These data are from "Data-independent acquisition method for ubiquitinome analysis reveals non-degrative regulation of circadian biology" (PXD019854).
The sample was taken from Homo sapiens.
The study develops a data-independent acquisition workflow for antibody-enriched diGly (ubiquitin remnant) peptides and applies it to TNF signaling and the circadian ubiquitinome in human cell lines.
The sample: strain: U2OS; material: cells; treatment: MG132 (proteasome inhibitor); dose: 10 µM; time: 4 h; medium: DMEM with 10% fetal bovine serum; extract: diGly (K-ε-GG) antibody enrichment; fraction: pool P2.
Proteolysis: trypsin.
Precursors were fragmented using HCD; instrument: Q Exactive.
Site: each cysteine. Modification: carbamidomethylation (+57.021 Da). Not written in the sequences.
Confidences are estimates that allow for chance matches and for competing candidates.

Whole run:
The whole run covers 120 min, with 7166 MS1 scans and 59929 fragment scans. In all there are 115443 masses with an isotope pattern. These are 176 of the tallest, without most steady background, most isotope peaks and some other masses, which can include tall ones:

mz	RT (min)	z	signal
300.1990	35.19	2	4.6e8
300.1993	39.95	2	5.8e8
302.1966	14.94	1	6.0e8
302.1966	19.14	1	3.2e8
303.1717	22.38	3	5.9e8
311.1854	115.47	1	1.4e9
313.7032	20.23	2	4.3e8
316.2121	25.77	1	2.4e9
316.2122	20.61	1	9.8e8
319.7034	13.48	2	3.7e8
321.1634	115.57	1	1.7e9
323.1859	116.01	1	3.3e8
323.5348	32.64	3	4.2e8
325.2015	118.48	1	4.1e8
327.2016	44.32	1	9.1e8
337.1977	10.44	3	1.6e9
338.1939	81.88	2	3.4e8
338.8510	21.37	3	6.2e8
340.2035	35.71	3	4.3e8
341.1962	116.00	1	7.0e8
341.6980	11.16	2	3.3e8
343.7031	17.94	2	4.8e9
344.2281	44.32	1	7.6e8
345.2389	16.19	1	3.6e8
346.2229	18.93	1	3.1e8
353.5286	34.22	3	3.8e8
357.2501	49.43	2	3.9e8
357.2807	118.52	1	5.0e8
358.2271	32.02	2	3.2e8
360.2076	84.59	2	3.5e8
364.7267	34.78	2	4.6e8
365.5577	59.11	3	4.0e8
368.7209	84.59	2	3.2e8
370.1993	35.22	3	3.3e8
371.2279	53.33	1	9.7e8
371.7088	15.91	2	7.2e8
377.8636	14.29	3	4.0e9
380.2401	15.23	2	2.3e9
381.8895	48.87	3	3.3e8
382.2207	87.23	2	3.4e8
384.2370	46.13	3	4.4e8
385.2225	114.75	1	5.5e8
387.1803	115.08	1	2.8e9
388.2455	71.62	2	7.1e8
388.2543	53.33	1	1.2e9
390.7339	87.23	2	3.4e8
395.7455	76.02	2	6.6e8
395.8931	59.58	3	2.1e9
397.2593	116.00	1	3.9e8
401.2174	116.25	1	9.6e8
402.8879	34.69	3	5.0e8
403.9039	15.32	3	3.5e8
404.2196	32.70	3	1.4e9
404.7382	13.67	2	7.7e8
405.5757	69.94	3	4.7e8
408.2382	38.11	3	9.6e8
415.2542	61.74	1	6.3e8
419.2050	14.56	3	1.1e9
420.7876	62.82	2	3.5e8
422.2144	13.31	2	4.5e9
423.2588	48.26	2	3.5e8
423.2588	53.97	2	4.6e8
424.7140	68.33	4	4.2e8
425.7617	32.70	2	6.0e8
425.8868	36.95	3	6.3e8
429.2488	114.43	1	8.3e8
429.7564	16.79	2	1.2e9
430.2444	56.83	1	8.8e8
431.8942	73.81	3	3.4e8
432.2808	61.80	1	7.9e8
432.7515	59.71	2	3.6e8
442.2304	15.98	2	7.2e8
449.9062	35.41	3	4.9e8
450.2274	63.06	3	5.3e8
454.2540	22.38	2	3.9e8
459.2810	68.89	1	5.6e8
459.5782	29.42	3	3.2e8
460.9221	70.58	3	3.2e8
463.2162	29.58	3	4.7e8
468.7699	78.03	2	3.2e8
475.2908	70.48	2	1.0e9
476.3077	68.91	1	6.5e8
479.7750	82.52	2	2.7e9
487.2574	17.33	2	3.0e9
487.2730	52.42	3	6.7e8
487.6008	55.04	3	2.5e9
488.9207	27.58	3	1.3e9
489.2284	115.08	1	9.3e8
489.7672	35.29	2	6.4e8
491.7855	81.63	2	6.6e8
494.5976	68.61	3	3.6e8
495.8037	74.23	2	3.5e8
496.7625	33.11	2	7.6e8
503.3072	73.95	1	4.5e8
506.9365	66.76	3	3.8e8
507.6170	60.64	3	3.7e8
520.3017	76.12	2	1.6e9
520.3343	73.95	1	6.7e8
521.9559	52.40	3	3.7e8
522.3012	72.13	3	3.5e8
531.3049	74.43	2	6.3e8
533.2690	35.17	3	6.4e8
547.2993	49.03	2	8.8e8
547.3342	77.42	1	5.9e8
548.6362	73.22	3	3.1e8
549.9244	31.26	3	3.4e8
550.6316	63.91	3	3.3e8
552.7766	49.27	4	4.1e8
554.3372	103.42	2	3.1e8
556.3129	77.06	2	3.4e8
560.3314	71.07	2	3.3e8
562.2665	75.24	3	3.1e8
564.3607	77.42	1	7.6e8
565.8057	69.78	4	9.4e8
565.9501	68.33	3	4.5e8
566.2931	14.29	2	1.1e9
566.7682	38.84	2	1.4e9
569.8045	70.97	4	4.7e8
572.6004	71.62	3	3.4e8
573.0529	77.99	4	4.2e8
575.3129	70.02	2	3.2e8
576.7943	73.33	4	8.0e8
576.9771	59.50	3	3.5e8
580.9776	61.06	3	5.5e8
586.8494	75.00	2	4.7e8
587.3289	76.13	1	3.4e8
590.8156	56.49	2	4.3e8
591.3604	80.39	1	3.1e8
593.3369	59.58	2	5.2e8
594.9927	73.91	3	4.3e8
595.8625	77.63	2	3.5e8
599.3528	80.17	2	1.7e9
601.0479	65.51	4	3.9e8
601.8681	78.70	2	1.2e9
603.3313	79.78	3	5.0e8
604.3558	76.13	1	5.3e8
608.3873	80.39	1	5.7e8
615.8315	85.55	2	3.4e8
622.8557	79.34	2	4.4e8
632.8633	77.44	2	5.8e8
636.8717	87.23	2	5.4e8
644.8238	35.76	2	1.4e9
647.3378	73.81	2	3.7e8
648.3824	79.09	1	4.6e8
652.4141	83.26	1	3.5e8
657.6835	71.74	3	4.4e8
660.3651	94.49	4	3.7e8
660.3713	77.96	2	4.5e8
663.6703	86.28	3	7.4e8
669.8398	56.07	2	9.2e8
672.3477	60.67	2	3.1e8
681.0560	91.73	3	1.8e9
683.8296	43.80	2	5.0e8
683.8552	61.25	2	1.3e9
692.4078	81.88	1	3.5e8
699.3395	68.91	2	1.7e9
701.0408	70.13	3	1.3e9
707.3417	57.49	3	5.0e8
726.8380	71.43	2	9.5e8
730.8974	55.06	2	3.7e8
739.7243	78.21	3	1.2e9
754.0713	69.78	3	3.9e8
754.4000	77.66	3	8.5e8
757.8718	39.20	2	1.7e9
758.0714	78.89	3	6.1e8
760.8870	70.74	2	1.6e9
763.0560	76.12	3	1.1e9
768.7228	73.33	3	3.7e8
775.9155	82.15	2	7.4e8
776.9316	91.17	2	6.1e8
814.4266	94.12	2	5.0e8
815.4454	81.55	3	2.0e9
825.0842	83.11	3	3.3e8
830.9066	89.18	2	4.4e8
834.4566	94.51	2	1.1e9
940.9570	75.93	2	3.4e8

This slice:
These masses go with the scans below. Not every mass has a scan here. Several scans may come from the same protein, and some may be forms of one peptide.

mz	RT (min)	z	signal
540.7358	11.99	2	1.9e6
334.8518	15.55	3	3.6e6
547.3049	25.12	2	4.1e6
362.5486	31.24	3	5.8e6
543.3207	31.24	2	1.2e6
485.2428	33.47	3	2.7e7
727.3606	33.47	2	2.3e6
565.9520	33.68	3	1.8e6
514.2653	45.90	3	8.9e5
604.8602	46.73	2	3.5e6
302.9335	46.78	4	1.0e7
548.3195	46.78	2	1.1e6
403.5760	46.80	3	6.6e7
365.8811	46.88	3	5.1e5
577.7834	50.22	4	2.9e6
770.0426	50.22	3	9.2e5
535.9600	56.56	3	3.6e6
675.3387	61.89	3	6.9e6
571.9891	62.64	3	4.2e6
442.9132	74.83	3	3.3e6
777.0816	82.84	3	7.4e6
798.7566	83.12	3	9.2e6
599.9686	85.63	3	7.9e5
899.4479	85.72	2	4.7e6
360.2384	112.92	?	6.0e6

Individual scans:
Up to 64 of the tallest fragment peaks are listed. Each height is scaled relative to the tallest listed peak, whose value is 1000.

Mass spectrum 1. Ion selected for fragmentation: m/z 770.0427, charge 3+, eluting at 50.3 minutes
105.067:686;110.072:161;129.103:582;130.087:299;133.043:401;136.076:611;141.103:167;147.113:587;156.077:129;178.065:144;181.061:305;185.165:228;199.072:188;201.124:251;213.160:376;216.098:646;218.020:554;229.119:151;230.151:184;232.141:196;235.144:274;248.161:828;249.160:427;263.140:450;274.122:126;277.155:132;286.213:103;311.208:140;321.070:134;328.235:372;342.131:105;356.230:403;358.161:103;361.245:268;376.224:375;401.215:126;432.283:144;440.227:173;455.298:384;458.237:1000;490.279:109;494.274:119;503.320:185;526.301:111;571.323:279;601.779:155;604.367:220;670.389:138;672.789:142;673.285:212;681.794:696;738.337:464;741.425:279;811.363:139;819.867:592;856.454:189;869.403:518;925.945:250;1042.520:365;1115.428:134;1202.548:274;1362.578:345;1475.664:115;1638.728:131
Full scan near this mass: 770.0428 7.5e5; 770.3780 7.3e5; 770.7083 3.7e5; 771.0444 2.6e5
Interpretation: SQK(gg)IVYICCGEDHTAALTK, 99%
Source protein: Probable E3 ubiquitin-protein ligase HERC4 (HERC4, Q5GLZ8)
Explained peaks:
y1	147.113
y2	248.161
y3	361.245
y4	432.283
y5	503.320
y6	604.367
y7	741.425
y8	856.454
y10	1042.520
y11	1202.548
y11^2	601.779
y12	1362.578
y12^2	681.794
y13	1475.664
y13^2	738.337
y14	1638.728
y14^2	819.867
y15^2	869.403
y16^2	925.945
b2	216.098
b3	458.237
b4	571.323
b5	670.389
y1-H2O	129.103
y1-NH3	130.087
y2-H2O	230.151
y12-H2O^2	672.789
y12-NH3^2	673.285
b2-NH3	199.072
b3-H2O	440.227
int IV-CO	185.165
int IV	213.160
int VY-CO	235.144
int YI-CO	249.160
int VY	263.140
int IC	274.122
int YI	277.155
int CC	321.070
int K(gg)I-CO	328.235
int K(gg)I	356.230
int IVY	376.224
int K(gg)IV	455.298
immonium H	110.072
immonium C(cam)	133.043
immonium Y	136.076

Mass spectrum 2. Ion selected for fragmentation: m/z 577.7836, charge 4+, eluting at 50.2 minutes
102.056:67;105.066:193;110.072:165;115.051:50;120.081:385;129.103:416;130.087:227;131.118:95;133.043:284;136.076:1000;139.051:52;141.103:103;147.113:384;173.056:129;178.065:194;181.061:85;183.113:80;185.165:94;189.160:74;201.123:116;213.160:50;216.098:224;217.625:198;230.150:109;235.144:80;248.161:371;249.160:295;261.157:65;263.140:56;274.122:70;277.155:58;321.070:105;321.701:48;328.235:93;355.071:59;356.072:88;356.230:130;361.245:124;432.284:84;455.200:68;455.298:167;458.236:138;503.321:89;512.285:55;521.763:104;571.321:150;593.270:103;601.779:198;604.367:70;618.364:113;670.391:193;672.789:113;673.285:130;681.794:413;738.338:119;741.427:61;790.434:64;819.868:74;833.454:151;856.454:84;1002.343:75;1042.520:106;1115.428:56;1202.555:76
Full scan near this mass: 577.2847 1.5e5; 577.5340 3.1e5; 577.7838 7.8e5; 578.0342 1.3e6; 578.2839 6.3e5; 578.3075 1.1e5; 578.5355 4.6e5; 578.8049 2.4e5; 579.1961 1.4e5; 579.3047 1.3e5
Same neutral mass as scan 1, at another charge and at about the same time. Shared peaks include scan 1's y7, y8, y10, y11, y11^2, y12^2, y13^2 and y14^2.
Interpretation: SQK(gg)IVYICCGEDHTAALTK, 99%
Source protein: Probable E3 ubiquitin-protein ligase HERC4 (HERC4, Q5GLZ8)
Explained peaks:
y1	147.113
y2	248.161
y3	361.245
y4	432.284
y5	503.321
y6	604.367
y7	741.427
y8	856.454
y10	1042.520
y10^2	521.763
y11	1202.555
y11^2	601.779
y12^2	681.794
y13^2	738.338
y14^2	819.868
b2	216.098
b3	458.236
b4	571.321
b5	670.391
b6	833.454
y1-H2O	129.103
y1-NH3	130.087
y2-H2O	230.150
y11-NH3^2	593.270
y12-H2O^2	672.789
y12-NH3^2	673.285
b4-H2O^2	277.155
int IV-CO	185.165
int IV	213.160
int VY-CO	235.144
int VY	263.140
int IC	274.122
int CC	321.070
int K(gg)I-CO	328.235
int K(gg)I	356.230
int K(gg)IV	455.298
int K(gg)IVY	618.364
immonium E	102.056
immonium H	110.072
immonium C(cam)	133.043
immonium Y	136.076

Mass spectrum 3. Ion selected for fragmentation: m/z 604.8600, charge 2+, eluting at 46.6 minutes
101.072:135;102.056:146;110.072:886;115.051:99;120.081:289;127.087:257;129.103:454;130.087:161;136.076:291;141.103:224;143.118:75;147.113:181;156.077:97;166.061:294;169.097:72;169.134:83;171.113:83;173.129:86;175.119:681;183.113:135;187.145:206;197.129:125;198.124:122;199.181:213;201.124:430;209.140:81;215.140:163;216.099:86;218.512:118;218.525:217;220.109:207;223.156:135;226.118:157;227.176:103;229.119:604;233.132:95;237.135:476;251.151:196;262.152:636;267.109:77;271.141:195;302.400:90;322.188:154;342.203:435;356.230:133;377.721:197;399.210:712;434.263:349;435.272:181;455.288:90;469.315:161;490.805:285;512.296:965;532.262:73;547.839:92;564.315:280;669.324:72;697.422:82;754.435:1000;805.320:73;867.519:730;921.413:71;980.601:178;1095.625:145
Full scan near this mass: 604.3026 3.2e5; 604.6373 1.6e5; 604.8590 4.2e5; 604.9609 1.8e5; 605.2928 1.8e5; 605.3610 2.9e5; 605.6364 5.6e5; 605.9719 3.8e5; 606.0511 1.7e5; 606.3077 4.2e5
Interpretation: LDILK(gg)IHSR, 99%
Source protein: 26S proteasome regulatory subunit 8 (PSMC5, P62195)
Explained peaks:
y1	175.119
y2	262.152
y3	399.210
y4	512.296
y5	754.435
y5^2	377.721
y6	867.519
y6^2	434.263
y7	980.601
y7^2	490.805
y8	1095.625
b2	229.119
b3	342.203
b4	455.288
b5	697.422
a2	201.124
int IL-CO	199.181
int IH-CO	223.156
int IL	227.176
int IH	251.151
int LK(gg)	356.230
int ILK(gg)	469.315
immonium H	110.072

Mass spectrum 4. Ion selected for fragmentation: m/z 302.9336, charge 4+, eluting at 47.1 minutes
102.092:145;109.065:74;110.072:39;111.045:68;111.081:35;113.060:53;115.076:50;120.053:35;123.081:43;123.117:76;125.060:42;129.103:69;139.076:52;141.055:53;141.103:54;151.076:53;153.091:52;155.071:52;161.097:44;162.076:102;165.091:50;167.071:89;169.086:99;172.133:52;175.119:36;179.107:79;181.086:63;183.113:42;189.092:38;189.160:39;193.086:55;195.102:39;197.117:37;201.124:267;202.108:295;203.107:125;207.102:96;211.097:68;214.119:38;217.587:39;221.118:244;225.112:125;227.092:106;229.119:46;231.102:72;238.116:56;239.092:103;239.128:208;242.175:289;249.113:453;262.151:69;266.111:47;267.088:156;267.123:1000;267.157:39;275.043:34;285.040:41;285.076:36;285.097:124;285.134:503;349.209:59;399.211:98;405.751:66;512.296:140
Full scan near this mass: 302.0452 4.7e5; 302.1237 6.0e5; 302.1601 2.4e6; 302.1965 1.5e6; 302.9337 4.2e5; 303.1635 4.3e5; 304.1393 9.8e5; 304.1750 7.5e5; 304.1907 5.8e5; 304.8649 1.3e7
Same neutral mass as scan 3, at another charge and at about the same time. Recurring here: scan 3's b2, y1, y2, y3 and y4.
Interpretation: LDILK(gg)IHSR, 90%
Source protein: 26S proteasome regulatory subunit 8 (PSMC5, P62195)
Explained peaks:
y1	175.119
y2	262.151
y3	399.211
y4	512.296
b2	229.119
a2	201.124
immonium H	110.072

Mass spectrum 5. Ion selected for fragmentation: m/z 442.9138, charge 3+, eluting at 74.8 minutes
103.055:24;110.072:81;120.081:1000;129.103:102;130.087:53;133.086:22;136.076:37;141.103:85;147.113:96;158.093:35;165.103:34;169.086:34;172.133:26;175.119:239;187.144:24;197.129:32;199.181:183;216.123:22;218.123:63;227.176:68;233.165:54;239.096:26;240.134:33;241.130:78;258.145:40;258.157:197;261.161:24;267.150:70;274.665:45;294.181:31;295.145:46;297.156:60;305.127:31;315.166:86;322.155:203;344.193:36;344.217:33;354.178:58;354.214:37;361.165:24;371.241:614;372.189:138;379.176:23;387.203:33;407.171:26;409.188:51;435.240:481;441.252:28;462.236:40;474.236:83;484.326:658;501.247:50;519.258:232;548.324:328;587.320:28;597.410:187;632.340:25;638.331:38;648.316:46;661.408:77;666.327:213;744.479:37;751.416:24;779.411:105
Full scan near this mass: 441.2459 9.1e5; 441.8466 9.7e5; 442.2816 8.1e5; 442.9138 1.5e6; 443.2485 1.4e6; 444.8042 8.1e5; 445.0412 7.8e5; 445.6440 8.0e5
Interpretation: K(gg)EFFLLIM(ox)R, 99%
Source protein: Probable E3 ubiquitin-protein ligase HERC4 (HERC4, Q5GLZ8)
Explained peaks:
y1	175.119
y2	322.155
y3	435.240
y3^2	218.123
y4	548.324
y4^2	274.665
y5	661.408
b2	372.189
b3	519.258
b4	666.327
b5	779.411
y1-NH3	158.093
y2-CH4SO	258.157
y2-NH3	305.127
y3-CH4SO	371.241
y4-CH4SO	484.326
y5-CH4SO	597.410
y6-CH4SO	744.479
b2-H2O	354.178
b3-H2O	501.247
b4-H2O	648.316
a2	344.193
a4	638.331
a5	751.416
int LL-CO	199.181
int LL	227.176
int FL-CO	233.165
int FL	261.161
int FF-CO	267.150
int FF	295.145
immonium F	120.081

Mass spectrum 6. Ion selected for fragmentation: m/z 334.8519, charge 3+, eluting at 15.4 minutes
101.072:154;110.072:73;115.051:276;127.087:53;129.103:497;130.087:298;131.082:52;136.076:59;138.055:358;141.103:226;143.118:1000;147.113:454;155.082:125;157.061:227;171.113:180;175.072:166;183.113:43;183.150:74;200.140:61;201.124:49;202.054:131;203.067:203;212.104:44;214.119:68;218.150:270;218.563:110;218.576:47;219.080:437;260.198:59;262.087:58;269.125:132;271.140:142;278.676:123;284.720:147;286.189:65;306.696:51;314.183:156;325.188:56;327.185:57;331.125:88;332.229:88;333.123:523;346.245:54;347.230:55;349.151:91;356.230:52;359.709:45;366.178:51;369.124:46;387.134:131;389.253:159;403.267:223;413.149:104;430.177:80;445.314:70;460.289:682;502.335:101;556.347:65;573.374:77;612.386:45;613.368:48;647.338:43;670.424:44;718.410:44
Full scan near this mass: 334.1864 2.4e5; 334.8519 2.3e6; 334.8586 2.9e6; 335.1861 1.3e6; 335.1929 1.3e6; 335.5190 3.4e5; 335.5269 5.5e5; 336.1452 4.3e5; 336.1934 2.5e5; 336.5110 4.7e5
Interpretation: AM(ox)NPLK(gg)AK, 99%
Source protein: Myoferlin (MYOF, Q9NZM1)
Explained peaks:
y1	147.113
y2	218.150
y3	460.289
y4	573.374
y5	670.424
b2	219.080
b3	333.123
b4	430.177
y1-H2O	129.103
y1-NH3	130.087
y2-H2O	200.140
y2-NH3	201.124
y4-NH3	556.347
y4-NH3^2	278.676
b2-CH4SO	155.082
b3-CH4SO	269.125
b4-CH4SO	366.178
b4-NH3	413.149
int NPL	325.188

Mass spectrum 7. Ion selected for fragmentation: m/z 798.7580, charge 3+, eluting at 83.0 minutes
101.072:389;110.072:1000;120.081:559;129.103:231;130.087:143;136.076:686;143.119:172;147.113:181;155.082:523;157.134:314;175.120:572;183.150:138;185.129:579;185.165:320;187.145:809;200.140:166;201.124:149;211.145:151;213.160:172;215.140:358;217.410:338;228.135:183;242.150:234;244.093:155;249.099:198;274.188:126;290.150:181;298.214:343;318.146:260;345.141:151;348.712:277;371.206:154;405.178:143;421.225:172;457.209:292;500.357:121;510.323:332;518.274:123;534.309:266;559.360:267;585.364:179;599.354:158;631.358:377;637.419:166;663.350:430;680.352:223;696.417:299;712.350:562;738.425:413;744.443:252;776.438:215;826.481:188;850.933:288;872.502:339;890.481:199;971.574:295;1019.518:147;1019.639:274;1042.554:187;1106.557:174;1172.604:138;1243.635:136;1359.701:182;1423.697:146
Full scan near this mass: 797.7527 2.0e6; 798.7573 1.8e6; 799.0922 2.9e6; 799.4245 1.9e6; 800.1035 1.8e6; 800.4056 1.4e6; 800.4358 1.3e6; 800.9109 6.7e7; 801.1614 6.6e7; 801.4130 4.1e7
Interpretation: K(gg)QFLLQVPGYSENLELM(ox)VR, 99%
Source protein: BTB/POZ domain-containing protein KCTD14 (KCTD14, Q9BQ13)
Explained peaks:
y1	175.120
y2	274.188
y3	421.225
y4	534.309
y5	663.350
y6	776.438
y7	890.481
y8	1019.518
y9	1106.557
y12	1423.697
y12^2	712.350
b2	371.206
b3	518.274
b4	631.358
b5	744.443
b6	872.502
b7	971.574
y5-CH4SO	599.354
y7-CH4SO	826.481
y9-CH4SO	1042.554
y12-CH4SO	1359.701
y12-CH4SO^2	680.352
int PGY	318.146
int PGYS	405.178
immonium Q	101.072
immonium F	120.081
immonium Y	136.076

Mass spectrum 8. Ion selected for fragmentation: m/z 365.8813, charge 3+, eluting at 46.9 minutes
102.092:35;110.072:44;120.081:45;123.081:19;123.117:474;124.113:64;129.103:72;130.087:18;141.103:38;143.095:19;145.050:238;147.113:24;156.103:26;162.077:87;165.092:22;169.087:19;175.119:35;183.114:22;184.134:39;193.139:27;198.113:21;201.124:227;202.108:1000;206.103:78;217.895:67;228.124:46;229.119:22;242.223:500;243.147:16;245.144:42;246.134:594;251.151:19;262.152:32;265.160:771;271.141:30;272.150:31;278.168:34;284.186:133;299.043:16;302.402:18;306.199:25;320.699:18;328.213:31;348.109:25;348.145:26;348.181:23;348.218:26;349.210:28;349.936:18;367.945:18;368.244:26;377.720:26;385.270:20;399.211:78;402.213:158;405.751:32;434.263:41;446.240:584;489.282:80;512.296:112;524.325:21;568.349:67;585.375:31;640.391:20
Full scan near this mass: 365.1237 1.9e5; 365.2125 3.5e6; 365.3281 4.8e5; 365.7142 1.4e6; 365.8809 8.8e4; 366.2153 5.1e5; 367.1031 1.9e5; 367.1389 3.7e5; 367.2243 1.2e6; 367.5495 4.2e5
Relative to scan 4, the neutral mass is about 113.08 Da lighter. The peaks in common include scan 4's y1, y2, y3 and y4.
Interpretation: DILK(gg)IHSR, 80%; else DILK(gg)LHSR, 5%
Source protein: 26S proteasome regulatory subunit 8 (PSMC5, P62195) (or a close relative)
Explained peaks, assuming the first:
y1	175.119
y2	262.152
y3	399.211
y4	512.296
y5^2	377.720
y6^2	434.263
b2	229.119
a2	201.124
immonium H	110.072

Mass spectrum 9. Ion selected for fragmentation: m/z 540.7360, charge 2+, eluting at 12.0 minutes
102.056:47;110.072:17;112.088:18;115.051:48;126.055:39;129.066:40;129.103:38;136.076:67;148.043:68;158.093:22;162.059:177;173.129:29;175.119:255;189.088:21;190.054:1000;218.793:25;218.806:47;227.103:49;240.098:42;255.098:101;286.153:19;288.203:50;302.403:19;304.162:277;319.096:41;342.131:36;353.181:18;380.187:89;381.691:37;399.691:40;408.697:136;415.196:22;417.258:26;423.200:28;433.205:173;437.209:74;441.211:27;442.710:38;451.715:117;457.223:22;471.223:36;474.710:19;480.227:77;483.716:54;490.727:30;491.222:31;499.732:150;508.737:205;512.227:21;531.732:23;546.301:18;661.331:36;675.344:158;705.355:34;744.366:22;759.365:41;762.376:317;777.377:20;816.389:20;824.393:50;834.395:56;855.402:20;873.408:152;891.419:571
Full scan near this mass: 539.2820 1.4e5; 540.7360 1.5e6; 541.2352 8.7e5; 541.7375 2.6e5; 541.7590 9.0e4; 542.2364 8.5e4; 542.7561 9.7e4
Interpretation: (ac)-M(ox)ESK(gg)EER, 99%
Source protein: Protein BEX2 (BEX2, Q9BXY8) (or a close relative)
Explained peaks:
y1	175.119
y2	304.162
y3	433.205
y4	675.344
y5	762.376
y5^2	381.691
y6	891.419
b1	190.054
b2	319.096
y1-NH3	158.093
y2-H2O	286.153
y3-H2O	415.196
y5-H2O	744.366
y6-H2O	873.408
y6-H2O^2	437.209
b2-CH4SO	255.098
b3-CH4SO	342.131
a1	162.059
precursor-CH4SO^2	508.737
precursor-H2O^2	531.732
immonium E	102.056
immonium R-NH3	112.088

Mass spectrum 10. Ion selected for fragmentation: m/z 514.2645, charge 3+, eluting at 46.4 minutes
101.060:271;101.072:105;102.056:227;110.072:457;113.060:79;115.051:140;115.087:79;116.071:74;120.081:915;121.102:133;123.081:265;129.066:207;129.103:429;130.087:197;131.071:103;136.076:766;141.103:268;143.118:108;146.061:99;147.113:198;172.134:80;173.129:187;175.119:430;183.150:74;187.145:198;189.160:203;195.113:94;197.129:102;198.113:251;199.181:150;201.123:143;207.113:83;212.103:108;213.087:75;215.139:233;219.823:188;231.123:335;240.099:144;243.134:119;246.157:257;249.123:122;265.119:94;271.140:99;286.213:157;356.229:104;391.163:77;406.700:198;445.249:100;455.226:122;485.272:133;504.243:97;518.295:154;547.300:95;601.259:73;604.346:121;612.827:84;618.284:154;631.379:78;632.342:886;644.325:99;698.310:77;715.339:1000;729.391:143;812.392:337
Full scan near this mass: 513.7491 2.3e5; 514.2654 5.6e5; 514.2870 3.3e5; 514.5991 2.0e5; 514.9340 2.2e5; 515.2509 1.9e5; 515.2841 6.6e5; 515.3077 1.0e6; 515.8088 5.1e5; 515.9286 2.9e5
Interpretation: K(gg)IEFPPPNEEAR, 99%
Source protein: 26S proteasome regulatory subunit 8 (PSMC5, P62195)
Explained peaks:
y1	175.119
y2	246.157
y4	504.243
y5	618.284
y6	715.339
y7	812.392
y7^2	406.700
y8^2	455.226
b2	356.229
b3	485.272
b4	632.342
b5	729.391
y5-NH3	601.259
y6-NH3	698.310
a4	604.346
immonium E	102.056
immonium F	120.081

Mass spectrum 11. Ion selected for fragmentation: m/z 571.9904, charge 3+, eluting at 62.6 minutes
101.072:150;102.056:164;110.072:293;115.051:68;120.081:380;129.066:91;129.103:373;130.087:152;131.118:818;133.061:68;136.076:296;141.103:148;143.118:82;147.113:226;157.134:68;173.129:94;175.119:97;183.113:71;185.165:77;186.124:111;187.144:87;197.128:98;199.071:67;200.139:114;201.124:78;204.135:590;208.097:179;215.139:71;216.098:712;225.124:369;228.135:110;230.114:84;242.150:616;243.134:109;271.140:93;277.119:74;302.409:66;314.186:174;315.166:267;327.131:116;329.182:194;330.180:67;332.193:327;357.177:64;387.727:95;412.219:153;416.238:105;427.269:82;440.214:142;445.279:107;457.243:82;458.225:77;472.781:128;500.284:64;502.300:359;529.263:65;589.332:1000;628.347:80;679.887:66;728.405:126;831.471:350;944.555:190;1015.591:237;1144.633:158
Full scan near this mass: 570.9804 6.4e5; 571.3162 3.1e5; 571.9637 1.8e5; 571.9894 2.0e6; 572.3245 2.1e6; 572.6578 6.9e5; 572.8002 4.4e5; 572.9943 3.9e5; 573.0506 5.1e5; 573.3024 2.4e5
Interpretation: LQTNIEALK(gg)SGIQGK, 99%
Source protein: Myoferlin (MYOF, Q9NZM1)
Explained peaks:
y1	147.113
y2	204.135
y3	332.193
y4	445.279
y5	502.300
y6	589.332
y7	831.471
y7^2	416.238
y8	944.555
y8^2	472.781
y9	1015.591
y10	1144.633
b2	242.150
b4	457.243
y1-H2O	129.103
y1-NH3	130.087
y2-H2O	186.124
y3-H2O	314.186
y3-NH3	315.166
y4-H2O	427.269
b2-NH3	225.124
b4-NH3	440.214
int NI-CO	200.139
int IE-CO	215.139
int TN	216.098
int NI	228.135
int QT	230.114
int IE	243.134
int TNI	329.182
int K(gg)S	330.180
int NIE	357.177
int TNIE	458.225
int LK(gg)SG	500.284
immonium Q	101.072
immonium E	102.056

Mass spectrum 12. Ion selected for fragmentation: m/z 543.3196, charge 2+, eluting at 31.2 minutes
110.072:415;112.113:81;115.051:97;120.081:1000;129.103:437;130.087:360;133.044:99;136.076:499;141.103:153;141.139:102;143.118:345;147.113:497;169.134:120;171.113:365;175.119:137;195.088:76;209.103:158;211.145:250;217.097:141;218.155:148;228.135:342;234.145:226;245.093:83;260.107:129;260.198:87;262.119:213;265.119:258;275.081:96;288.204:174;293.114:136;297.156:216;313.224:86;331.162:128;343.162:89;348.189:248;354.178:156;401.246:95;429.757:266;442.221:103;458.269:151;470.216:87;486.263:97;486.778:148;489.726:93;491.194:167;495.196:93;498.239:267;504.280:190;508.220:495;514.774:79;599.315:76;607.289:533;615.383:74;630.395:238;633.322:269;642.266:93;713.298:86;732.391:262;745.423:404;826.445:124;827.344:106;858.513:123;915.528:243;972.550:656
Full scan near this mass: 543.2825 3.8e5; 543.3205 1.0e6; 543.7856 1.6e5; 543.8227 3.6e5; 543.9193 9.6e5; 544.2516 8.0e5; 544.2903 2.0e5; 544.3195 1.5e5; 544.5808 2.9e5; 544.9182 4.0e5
Interpretation: IGGLDK(gg)QIK, 99%
Source protein: 26S proteasome regulatory subunit 8 (PSMC5, P62195)
Explained peaks:
y1	147.113
y2	260.198
y4	630.395
y5	745.423
y6	858.513
y6^2	429.757
y7	915.528
y7^2	458.269
y8	972.550
y8^2	486.778
b2	171.113
b3	228.135
b7	826.445
y1-H2O	129.103
y1-NH3	130.087
a2	143.118
int GGLD	343.162
int LDK(gg)Q	599.315

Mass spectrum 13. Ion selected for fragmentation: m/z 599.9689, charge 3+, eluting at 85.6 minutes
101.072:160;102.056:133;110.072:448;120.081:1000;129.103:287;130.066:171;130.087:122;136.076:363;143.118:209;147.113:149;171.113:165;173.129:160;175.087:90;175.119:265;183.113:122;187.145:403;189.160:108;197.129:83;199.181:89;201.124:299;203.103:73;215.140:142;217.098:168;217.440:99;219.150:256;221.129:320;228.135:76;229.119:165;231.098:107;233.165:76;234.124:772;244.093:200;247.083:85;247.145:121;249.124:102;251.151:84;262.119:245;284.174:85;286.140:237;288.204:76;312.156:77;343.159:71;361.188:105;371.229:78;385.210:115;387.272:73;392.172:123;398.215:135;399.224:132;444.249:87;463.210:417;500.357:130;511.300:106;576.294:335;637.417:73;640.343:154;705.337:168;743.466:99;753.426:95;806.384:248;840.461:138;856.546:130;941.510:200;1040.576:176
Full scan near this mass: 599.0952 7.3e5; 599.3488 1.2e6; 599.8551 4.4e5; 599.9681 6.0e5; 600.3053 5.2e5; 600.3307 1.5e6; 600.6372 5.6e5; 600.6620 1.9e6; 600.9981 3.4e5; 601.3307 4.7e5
Interpretation: VFELM(ox)GSIVTEIACGR, 90%
Source protein: Probable E3 ubiquitin-protein ligase HERC4 (HERC4, Q5GLZ8)
Explained peaks:
y1	175.119
y3	392.172
y4	463.210
y5	576.294
y6	705.337
y7	806.384
b2	247.145
a2	219.150
immonium E	102.056
immonium F	120.081
Another precursor seems to contribute: NFVDIGIVTSIEINHK [z=3] - y1 147.113, b2 262.119, y2 284.174, b3 361.188, y3 398.215, y4 511.300, y5 640.343, y6 753.426, y7 840.461, y8 941.510, y9 1040.576

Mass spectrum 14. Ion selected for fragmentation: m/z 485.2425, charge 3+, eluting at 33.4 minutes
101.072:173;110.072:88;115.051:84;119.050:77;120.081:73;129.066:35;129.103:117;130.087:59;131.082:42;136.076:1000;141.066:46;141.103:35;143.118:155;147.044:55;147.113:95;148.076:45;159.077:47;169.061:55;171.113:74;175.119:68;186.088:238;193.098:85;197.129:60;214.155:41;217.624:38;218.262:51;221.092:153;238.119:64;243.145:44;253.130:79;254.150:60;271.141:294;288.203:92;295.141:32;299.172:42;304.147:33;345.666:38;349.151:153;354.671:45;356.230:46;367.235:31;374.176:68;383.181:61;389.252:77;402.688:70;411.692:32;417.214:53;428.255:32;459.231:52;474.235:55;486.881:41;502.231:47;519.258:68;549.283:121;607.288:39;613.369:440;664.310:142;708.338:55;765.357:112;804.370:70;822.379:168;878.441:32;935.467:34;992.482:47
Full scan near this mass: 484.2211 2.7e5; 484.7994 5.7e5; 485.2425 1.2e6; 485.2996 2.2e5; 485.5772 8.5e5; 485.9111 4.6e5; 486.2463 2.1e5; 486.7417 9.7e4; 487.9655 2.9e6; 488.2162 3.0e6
Interpretation: YGQLGLGTDCK(gg)K, 99%
Source protein: Probable E3 ubiquitin-protein ligase HERC4 (HERC4, Q5GLZ8)
Explained peaks:
y1	147.113
y2	389.252
y3	549.283
y4	664.310
y5	765.357
y5^2	383.181
y6	822.379
y6^2	411.692
y7	935.467
y8	992.482
b2	221.092
b3	349.151
b5	519.258
y1-H2O	129.103
y1-NH3	130.087
y5-H2O^2	374.176
y6-H2O	804.370
y6-H2O^2	402.688
y7-H2O^2	459.231
b5-NH3	502.231
a2	193.098
int GT-CO	131.082
int GT-H2O	141.066
int LG-CO	143.118
int GT	159.077
int LG	171.113
int GQ	186.088
int GQL	299.172
immonium Q	101.072
immonium Y	136.076

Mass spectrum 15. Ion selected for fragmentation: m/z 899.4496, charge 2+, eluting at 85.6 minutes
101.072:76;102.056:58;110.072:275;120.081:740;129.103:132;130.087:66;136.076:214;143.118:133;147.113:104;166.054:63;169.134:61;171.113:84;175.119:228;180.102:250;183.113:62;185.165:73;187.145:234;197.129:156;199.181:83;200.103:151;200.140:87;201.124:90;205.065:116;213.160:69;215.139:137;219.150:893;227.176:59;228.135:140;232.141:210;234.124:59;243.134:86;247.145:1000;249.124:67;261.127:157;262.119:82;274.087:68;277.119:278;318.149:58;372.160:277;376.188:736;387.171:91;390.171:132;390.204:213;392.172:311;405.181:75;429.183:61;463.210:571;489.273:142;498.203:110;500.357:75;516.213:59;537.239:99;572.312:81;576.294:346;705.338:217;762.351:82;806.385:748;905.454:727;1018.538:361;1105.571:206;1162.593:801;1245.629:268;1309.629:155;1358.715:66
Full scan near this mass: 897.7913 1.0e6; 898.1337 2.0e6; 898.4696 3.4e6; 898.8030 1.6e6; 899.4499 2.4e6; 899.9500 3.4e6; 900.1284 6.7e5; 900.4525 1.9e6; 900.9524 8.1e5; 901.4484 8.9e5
The same neutral mass as scan 13, in a different charge state and at about the same time. Recurring here: that scan's b2, y1, y3, y4, y5, y6 and y7.
Interpretation: VFELM(ox)GSIVTEIACGR, 99%
Source protein: Probable E3 ubiquitin-protein ligase HERC4 (HERC4, Q5GLZ8)
Explained peaks:
y1	175.119
y2	232.141
y3	392.172
y4	463.210
y5	576.294
y6	705.338
y7	806.385
y8	905.454
y9	1018.538
y10	1105.571
y11	1162.593
y12	1309.629
b2	247.145
b3	376.188
b4	489.273
y12-CH4SO	1245.629
y13-CH4SO	1358.715
b5-CH4SO	572.312
b7-H2O	762.351
a2	219.150
int SI-H2O	183.113
int IV-CO	185.165
int SI	201.124
int M(ox)G	205.065
int IV	213.160
int EL-CO	215.139
int EL	243.134
int FE-CO	249.124
int LM(ox)	261.127
int FE	277.119
int LM(ox)G	318.149
int ELM(ox)-H2O	372.160
int ELM(ox)	390.171
int FEL	390.204
int LM(ox)GS	405.181
int FELM(ox)	537.239
immonium E	102.056
immonium F	120.081

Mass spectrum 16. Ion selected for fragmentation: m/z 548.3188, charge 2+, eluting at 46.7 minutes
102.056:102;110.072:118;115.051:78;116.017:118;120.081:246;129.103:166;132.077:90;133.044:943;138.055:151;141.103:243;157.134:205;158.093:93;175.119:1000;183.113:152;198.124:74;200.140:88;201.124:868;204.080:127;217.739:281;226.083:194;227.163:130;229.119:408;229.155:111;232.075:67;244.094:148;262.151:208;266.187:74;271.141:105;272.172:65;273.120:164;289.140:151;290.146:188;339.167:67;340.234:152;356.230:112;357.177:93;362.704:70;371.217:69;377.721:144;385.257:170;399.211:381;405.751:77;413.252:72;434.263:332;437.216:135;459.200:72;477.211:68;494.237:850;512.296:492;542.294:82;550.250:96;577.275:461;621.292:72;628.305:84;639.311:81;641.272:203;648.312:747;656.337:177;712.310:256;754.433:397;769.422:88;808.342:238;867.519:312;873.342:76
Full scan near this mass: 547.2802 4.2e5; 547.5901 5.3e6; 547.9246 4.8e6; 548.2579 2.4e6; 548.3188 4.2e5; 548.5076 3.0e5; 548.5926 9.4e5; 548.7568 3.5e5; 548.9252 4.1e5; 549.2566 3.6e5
Compared with scan 4, the neutral mass is about 113.08 Da lighter. Shared peaks include scan 4's y1, y2, y3 and y4.
Interpretation: DILK(gg)IHSR, 90%; else DILK(gg)LHSR, 10%
Source protein: 26S proteasome regulatory subunit 8 (PSMC5, P62195) (or a close relative)
Explained peaks, assuming the first:
y1	175.119
y2	262.151
y3	399.211
y4	512.296
y5	754.433
y5^2	377.721
y6	867.519
y6^2	434.263
b2	229.119
y1-NH3	158.093
a2	201.124
immonium H	110.072

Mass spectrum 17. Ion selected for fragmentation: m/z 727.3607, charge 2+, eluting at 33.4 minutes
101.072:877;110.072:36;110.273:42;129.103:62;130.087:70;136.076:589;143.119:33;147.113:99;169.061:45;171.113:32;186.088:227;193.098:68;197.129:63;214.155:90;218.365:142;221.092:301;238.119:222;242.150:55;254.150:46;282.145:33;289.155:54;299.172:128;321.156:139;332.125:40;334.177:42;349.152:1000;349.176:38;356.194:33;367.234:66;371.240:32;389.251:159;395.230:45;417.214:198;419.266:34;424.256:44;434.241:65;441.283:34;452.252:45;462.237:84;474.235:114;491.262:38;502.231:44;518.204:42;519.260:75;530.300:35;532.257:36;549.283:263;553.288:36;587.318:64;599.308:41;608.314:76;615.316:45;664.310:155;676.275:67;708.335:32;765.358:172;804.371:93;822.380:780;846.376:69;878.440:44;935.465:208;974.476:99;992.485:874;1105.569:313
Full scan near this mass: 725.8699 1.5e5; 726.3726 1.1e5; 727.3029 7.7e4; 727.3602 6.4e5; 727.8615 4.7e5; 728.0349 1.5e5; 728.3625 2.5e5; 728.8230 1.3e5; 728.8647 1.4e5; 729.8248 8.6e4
Same neutral mass as scan 14, at another charge and at about the same time. Shared peaks include scan 14's y1, y2, y3, y4, y5, y6, y7 and y8.
Interpretation: YGQLGLGTDCK(gg)K, 99%
Source protein: Probable E3 ubiquitin-protein ligase HERC4 (HERC4, Q5GLZ8)
Explained peaks:
y1	147.113
y2	389.251
y3	549.283
y4	664.310
y5	765.358
y6	822.380
y7	935.465
y8	992.485
y9	1105.569
y9^2	553.288
b2	221.092
b3	349.152
b4	462.237
b5	519.260
y1-H2O	129.103
y1-NH3	130.087
y2-H2O	371.240
y3-NH3	532.257
y6-H2O	804.371
y8-H2O	974.476
y10-H2O^2	608.314
b3-NH3	332.125
b5-NH3	502.231
b6-NH3	615.316
a2	193.098
a3	321.156
a4	434.241
a5	491.262
int LG-CO	143.119
int LG	171.113
int GQ	186.088
int QL-CO	214.155
int QL	242.150
int GQL	299.172
int GQLG	356.194
int DCK(gg)	518.204
immonium Q	101.072
immonium Y	136.076

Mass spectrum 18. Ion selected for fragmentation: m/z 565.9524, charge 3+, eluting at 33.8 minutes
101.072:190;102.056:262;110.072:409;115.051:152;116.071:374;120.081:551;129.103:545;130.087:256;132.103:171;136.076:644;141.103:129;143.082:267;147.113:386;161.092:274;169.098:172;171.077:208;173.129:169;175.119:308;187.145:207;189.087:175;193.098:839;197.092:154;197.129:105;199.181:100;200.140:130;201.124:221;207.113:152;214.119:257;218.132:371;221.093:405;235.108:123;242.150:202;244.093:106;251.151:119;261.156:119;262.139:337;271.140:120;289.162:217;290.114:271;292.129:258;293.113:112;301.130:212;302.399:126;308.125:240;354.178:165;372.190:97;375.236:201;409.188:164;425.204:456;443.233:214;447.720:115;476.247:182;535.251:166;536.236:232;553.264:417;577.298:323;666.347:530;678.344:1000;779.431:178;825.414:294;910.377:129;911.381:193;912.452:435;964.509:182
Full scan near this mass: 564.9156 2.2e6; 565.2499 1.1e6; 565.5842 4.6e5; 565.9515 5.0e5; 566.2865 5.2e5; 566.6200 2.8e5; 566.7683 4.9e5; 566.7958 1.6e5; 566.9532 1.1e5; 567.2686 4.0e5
Interpretation: VNEK(gg)M(ox)GQIIQYDK, 99%
Source protein: Probable E3 ubiquitin-protein ligase HERC4 (HERC4, Q5GLZ8)
Explained peaks:
y1	147.113
y2	262.139
y3	425.204
y4	553.264
y5	666.347
y6	779.431
y8	964.509
b2	214.119
y1-H2O	129.103
y1-NH3	130.087
y4-H2O	535.251
y4-NH3	536.236
b2-NH3	197.092
immonium Q	101.072
immonium E	102.056
immonium Y	136.076
Another precursor seems to contribute: GYSFTTTAER [z=2] - y1 175.119, b2 221.093, b3 308.125, y4 476.247, y5 577.298, y6 678.344, y7 825.414

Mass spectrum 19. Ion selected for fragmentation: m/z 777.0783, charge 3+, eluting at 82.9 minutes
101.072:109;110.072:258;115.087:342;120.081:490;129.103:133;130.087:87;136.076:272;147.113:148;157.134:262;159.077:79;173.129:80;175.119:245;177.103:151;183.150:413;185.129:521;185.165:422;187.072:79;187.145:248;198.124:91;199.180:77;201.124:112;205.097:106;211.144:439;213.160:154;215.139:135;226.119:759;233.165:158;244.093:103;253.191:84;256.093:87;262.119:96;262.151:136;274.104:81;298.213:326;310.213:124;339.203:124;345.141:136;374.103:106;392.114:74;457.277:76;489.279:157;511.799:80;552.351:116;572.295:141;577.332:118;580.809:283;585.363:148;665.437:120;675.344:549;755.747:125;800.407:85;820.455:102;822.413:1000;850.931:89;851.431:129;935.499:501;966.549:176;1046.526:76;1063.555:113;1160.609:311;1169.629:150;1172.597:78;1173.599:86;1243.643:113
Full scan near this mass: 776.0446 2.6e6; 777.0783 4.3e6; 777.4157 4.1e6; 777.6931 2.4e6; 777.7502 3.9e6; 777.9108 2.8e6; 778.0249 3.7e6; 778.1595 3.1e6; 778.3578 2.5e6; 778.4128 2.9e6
Interpretation: PLVK(gg)LLEDM(ox)PQIFGEQVSR, 99%
Source protein: BTB/POZ domain-containing protein KCTD14 (KCTD14, Q9BQ13)
Explained peaks:
y1	175.119
y2	262.151
y4	489.279
y6	675.344
y7	822.413
y8	935.499
y9	1063.555
y10	1160.609
y10^2	580.809
b2	211.144
b3	310.213
b4	552.351
b5	665.437
b8^2	511.799
b9	1169.629
y9-NH3	1046.526
y10-NH3^2	572.295
y11-CH4SO	1243.643
a2	183.150
precursor-CH4SO^3	755.747
int GE-CO	159.077
int FG-CO	177.103
int LV-CO	185.165
int GE	187.072
int PQ-CO	198.124
int FG	205.097
int LV	213.160
int PQ	226.119
int PQI	339.203
int EDM(ox)-H2O	374.103
int EDM(ox)	392.114
immonium Q	101.072
immonium F	120.081

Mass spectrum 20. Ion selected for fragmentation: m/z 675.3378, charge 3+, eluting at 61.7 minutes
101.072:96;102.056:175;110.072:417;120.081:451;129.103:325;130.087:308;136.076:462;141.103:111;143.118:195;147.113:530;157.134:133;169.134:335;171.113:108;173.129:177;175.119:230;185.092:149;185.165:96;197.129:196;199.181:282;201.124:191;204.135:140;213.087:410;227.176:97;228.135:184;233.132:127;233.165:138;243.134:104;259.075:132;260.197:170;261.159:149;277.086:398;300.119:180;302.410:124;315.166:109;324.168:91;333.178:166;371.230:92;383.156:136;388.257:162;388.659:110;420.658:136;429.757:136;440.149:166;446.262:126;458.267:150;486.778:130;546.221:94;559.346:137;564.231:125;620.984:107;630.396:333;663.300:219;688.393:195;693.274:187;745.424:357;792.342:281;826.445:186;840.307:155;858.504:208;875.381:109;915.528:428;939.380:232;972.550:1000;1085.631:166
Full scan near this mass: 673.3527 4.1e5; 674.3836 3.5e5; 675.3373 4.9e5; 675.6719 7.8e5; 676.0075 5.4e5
Compared with scan 12, the neutral mass is about 938.37 Da heavier. The peaks in common include scan 12's y4, y5, y6, y6^2, y7, y7^2, y8 and y8^2.
Interpretation: VPDSTYEM(ox)IGGLDK(gg)QIK, 99%
Source protein: 26S proteasome regulatory subunit 8 (PSMC5, P62195)
Explained peaks:
y1	147.113
y2	260.197
y3	388.257
y4	630.396
y5	745.424
y6	858.504
y6^2	429.757
y7	915.528
y7^2	458.267
y8	972.550
y8^2	486.778
y9	1085.631
b2	197.129
b6	663.300
b7	792.342
b8	939.380
y1-H2O	129.103
y1-NH3	130.087
y3-NH3	371.230
b8-CH4SO	875.381
a2	169.134
int IG-CO	143.118
int IG	171.113
int PD-CO	185.092
int PD	213.087
int IGG	228.135
int EM(ox)-H2O	259.075
int EM(ox)	277.086
int PDS	300.119
int YEM(ox)	440.149
int PDSTY	564.231
int PDSTYE	693.274
immonium Q	101.072
immonium E	102.056
immonium Y	136.076

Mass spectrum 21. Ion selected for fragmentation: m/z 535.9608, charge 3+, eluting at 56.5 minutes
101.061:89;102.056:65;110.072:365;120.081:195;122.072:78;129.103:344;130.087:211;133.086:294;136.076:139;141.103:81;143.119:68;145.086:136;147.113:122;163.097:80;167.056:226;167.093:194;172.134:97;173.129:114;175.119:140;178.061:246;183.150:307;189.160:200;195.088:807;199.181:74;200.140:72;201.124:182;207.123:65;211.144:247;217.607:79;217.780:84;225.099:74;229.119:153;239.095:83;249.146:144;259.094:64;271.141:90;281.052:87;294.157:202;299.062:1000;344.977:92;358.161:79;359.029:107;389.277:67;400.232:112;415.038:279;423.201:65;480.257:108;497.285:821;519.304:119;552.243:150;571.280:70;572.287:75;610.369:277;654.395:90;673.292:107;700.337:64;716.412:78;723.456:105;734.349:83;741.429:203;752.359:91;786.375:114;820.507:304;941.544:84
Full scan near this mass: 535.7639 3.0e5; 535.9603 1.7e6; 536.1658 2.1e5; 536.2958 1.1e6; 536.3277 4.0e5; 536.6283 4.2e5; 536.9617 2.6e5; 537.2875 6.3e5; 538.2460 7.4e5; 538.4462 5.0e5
Interpretation: GK(gg)DGSNLPILPPQR, 95%
Source protein: Myoferlin (MYOF, Q9NZM1)
Explained peaks:
y1	175.119
y3	400.232
y4	497.285
y4^2	249.146
y5	610.369
y6	723.456
y7	820.507
b6	673.292
b7	786.375
y4-NH3	480.257

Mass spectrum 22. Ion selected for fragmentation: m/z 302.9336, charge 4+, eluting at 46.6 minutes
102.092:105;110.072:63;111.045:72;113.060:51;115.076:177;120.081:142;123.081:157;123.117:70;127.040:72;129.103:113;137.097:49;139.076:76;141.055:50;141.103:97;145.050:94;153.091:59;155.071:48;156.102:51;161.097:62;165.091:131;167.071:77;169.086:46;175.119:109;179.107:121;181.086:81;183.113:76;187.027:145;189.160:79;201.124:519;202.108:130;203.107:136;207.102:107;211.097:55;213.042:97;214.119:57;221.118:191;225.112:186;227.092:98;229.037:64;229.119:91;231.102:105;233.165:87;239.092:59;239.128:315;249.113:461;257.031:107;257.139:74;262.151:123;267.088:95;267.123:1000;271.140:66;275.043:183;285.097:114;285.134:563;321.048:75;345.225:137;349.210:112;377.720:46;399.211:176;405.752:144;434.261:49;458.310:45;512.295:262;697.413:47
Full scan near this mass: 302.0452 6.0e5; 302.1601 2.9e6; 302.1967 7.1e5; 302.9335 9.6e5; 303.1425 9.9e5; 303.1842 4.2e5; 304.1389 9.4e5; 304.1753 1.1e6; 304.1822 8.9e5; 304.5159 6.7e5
The same precursor as scan 4. Recurring here: scan 4's b2, y1, y2, y3 and y4.
Interpretation: LDILK(gg)IHSR, 99%
Source protein: 26S proteasome regulatory subunit 8 (PSMC5, P62195)
Explained peaks:
y1	175.119
y2	262.151
y3	399.211
y4	512.295
y5^2	377.720
y6^2	434.261
b2	229.119
a2	201.124
immonium H	110.072

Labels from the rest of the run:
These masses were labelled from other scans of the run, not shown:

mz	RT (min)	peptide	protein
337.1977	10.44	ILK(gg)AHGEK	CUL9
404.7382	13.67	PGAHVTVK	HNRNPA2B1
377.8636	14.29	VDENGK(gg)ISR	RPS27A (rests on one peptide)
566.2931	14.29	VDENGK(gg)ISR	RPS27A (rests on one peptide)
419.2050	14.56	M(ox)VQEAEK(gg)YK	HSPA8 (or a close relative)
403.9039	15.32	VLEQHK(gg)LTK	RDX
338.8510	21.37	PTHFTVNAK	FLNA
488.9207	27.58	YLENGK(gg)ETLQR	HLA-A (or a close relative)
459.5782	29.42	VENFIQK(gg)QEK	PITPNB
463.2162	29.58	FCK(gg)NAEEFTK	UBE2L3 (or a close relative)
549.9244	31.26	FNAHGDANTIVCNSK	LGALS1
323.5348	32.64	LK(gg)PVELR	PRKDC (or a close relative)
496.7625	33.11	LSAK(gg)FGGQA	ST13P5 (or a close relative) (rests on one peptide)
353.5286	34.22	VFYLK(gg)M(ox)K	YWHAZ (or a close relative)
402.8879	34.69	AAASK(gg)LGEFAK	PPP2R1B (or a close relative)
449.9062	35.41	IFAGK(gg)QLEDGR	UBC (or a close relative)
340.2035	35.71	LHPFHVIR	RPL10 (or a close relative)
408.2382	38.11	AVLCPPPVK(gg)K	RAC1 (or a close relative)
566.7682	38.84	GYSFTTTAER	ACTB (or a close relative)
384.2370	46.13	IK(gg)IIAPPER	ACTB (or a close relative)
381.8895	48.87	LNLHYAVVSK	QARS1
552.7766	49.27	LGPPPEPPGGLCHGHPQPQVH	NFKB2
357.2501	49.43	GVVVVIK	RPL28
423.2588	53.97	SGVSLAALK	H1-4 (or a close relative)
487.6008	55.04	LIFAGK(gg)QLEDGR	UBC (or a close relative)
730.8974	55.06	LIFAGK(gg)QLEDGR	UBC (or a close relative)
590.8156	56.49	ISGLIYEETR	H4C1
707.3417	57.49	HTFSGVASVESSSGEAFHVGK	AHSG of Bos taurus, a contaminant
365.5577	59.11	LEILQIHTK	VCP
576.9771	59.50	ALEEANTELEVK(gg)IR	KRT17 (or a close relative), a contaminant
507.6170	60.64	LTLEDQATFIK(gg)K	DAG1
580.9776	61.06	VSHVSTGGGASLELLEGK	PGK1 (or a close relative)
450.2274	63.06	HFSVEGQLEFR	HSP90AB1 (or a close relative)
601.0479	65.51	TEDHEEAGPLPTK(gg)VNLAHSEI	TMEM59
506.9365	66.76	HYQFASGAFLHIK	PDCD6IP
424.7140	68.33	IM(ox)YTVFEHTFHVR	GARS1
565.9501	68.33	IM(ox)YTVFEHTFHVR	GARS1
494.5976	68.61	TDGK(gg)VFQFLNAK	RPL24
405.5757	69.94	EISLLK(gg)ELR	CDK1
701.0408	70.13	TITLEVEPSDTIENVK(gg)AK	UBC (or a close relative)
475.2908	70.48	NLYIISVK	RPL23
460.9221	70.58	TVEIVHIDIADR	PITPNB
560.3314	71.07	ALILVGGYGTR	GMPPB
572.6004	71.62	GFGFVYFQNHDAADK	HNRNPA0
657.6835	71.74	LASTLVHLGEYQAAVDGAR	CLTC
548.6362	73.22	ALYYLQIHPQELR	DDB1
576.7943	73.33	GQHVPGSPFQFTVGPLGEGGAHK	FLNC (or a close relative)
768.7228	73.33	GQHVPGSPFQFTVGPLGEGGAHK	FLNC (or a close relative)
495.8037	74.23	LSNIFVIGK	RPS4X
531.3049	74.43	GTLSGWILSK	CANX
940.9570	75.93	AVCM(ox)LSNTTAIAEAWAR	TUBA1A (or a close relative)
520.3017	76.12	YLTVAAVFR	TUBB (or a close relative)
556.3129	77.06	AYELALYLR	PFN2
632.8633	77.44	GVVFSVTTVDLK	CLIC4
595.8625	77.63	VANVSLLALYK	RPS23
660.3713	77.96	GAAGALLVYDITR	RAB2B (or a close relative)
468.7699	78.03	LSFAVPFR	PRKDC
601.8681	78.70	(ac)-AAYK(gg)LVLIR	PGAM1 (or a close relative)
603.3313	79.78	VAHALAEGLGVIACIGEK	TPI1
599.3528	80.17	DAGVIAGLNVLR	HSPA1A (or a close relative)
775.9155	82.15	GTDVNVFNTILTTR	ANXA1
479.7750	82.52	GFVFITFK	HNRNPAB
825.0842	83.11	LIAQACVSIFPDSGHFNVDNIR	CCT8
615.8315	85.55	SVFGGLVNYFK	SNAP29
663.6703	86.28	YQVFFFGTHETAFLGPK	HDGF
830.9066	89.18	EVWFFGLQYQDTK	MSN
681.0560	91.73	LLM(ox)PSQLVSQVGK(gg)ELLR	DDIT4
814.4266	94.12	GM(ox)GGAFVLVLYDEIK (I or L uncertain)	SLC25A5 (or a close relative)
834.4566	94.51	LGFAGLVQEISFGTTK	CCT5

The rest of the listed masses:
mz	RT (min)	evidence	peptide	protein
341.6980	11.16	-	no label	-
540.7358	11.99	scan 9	(ac)-M(ox)ESK(gg)EER	BEX2 (or a close relative)
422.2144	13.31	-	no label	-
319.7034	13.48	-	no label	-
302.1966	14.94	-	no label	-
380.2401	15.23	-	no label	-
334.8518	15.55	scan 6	AM(ox)NPLK(gg)AK	MYOF
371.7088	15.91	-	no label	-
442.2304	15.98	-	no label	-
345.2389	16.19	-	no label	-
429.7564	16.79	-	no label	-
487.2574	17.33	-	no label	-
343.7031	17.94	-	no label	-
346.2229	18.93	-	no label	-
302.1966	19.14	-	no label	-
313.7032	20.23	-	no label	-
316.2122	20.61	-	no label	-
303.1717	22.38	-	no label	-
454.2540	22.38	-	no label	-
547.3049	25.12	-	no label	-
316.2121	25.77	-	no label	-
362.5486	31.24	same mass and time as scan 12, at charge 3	IGGLDK(gg)QIK	PSMC5
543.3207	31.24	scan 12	IGGLDK(gg)QIK	PSMC5
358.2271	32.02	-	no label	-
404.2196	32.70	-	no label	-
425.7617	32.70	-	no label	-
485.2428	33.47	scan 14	YGQLGLGTDCK(gg)K	HERC4
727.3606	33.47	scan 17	YGQLGLGTDCK(gg)K	HERC4
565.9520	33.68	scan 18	VNEK(gg)M(ox)GQIIQYDK	HERC4
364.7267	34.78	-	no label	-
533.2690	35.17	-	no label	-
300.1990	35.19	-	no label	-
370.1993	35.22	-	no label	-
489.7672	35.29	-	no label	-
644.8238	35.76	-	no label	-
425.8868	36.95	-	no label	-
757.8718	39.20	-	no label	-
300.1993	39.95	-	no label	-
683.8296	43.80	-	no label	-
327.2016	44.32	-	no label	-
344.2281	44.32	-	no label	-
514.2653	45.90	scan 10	K(gg)IEFPPPNEEAR	PSMC5
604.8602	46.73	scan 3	LDILK(gg)IHSR	PSMC5
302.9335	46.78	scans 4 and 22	LDILK(gg)IHSR	PSMC5
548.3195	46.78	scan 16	DILK(gg)IHSR	PSMC5 (or a close relative)
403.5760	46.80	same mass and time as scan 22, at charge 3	LDILK(gg)IHSR	PSMC5
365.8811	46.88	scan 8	DILK(gg)IHSR (I or L uncertain)	PSMC5 (or a close relative)
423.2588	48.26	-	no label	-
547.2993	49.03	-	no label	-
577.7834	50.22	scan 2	SQK(gg)IVYICCGEDHTAALTK	HERC4
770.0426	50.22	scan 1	SQK(gg)IVYICCGEDHTAALTK	HERC4
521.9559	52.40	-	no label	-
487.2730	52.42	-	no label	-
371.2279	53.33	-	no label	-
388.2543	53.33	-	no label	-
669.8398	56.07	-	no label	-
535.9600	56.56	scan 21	GK(gg)DGSNLPILPPQR	MYOF
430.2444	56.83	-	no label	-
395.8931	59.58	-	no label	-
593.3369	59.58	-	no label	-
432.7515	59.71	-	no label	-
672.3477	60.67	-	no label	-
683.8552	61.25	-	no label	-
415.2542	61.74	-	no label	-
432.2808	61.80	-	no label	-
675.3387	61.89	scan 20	VPDSTYEM(ox)IGGLDK(gg)QIK	PSMC5
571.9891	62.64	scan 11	LQTNIEALK(gg)SGIQGK	MYOF
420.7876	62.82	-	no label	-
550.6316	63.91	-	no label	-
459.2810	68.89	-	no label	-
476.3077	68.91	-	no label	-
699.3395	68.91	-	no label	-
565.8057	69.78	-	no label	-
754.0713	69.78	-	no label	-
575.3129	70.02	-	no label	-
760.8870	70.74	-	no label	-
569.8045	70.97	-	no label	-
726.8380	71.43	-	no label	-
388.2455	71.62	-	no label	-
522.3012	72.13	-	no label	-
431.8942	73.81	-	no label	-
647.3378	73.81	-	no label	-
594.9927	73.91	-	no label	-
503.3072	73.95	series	probably a PEG-type polymer or detergent, in a series with steps of C2H4O	-
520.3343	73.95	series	probably a PEG-type polymer or detergent, in a series with steps of C2H4O	-
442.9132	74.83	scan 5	K(gg)EFFLLIM(ox)R	HERC4
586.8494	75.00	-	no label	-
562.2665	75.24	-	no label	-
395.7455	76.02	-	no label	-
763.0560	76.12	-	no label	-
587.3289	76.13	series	probably a PEG-type polymer or detergent, in a series with steps of C2H4O	-
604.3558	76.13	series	probably a PEG-type polymer or detergent, in a series with steps of C2H4O	-
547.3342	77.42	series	probably a PEG-type polymer or detergent, in a series with steps of C2H4O	-
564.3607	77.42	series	probably a PEG-type polymer or detergent, in a series with steps of C2H4O	-
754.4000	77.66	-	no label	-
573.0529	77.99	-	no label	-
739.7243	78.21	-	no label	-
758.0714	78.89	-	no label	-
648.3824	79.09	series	probably a PEG-type polymer or detergent, in a series with steps of C2H4O	-
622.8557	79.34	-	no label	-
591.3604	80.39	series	probably a PEG-type polymer or detergent, in a series with steps of C2H4O	-
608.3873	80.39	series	probably a PEG-type polymer or detergent, in a series with steps of C2H4O	-
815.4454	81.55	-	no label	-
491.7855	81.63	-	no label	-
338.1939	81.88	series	probably a PEG-type polymer or detergent, in a series with steps of C2H4O	-
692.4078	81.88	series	probably a PEG-type polymer or detergent, in a series with steps of C2H4O	-
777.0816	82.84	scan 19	PLVK(gg)LLEDM(ox)PQIFGEQVSR	KCTD14
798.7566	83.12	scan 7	K(gg)QFLLQVPGYSENLELM(ox)VR	KCTD14
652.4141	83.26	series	probably a PEG-type polymer or detergent, in a series with steps of C2H4O	-
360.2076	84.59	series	probably a PEG-type polymer or detergent, in a series with steps of C2H4O	-
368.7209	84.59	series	probably a PEG-type polymer or detergent, in a series with steps of C2H4O	-
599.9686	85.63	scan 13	VFELM(ox)GSIVTEIACGR	HERC4
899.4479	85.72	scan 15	VFELM(ox)GSIVTEIACGR	HERC4
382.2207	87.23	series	probably a PEG-type polymer or detergent, in a series with steps of C2H4O	-
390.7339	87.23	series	probably a PEG-type polymer or detergent, in a series with steps of C2H4O	-
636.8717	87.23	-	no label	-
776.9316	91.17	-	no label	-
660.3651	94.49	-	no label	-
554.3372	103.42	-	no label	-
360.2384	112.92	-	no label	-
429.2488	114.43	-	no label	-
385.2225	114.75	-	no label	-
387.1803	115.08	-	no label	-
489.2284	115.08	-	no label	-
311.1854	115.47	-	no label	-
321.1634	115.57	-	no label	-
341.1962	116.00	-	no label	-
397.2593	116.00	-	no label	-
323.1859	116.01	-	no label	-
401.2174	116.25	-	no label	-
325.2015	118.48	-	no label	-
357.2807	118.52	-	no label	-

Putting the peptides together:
- Scans 1, 2, 5, 13, 14, 15, 17 and 18: 5 peptides of Probable E3 ubiquitin-protein ligase HERC4 (HERC4, Q5GLZ8). These scans cover residues 166-177, 241-259, 288-303, 603-615 and 755-763 of its 1057 residues.
- Scans 3, 4, 8, 10, 12, 16, 20 and 22: 5 peptides of 26S proteasome regulatory subunit 8 (PSMC5, P62195). These scans cover residues 143-159 and 314-334 of its 406 residues. 1 of the peptides could also come from a close relative.
- Scans 6, 11 and 21: 3 peptides of Myoferlin (MYOF, Q9NZM1). These scans cover residues 667-681, 1273-1286 and 1929-1936 of its 2061 residues.
- Scans 7 and 19: 2 peptides of BTB/POZ domain-containing protein KCTD14 (KCTD14, Q9BQ13). These scans cover residues 117-154 of its 255 residues.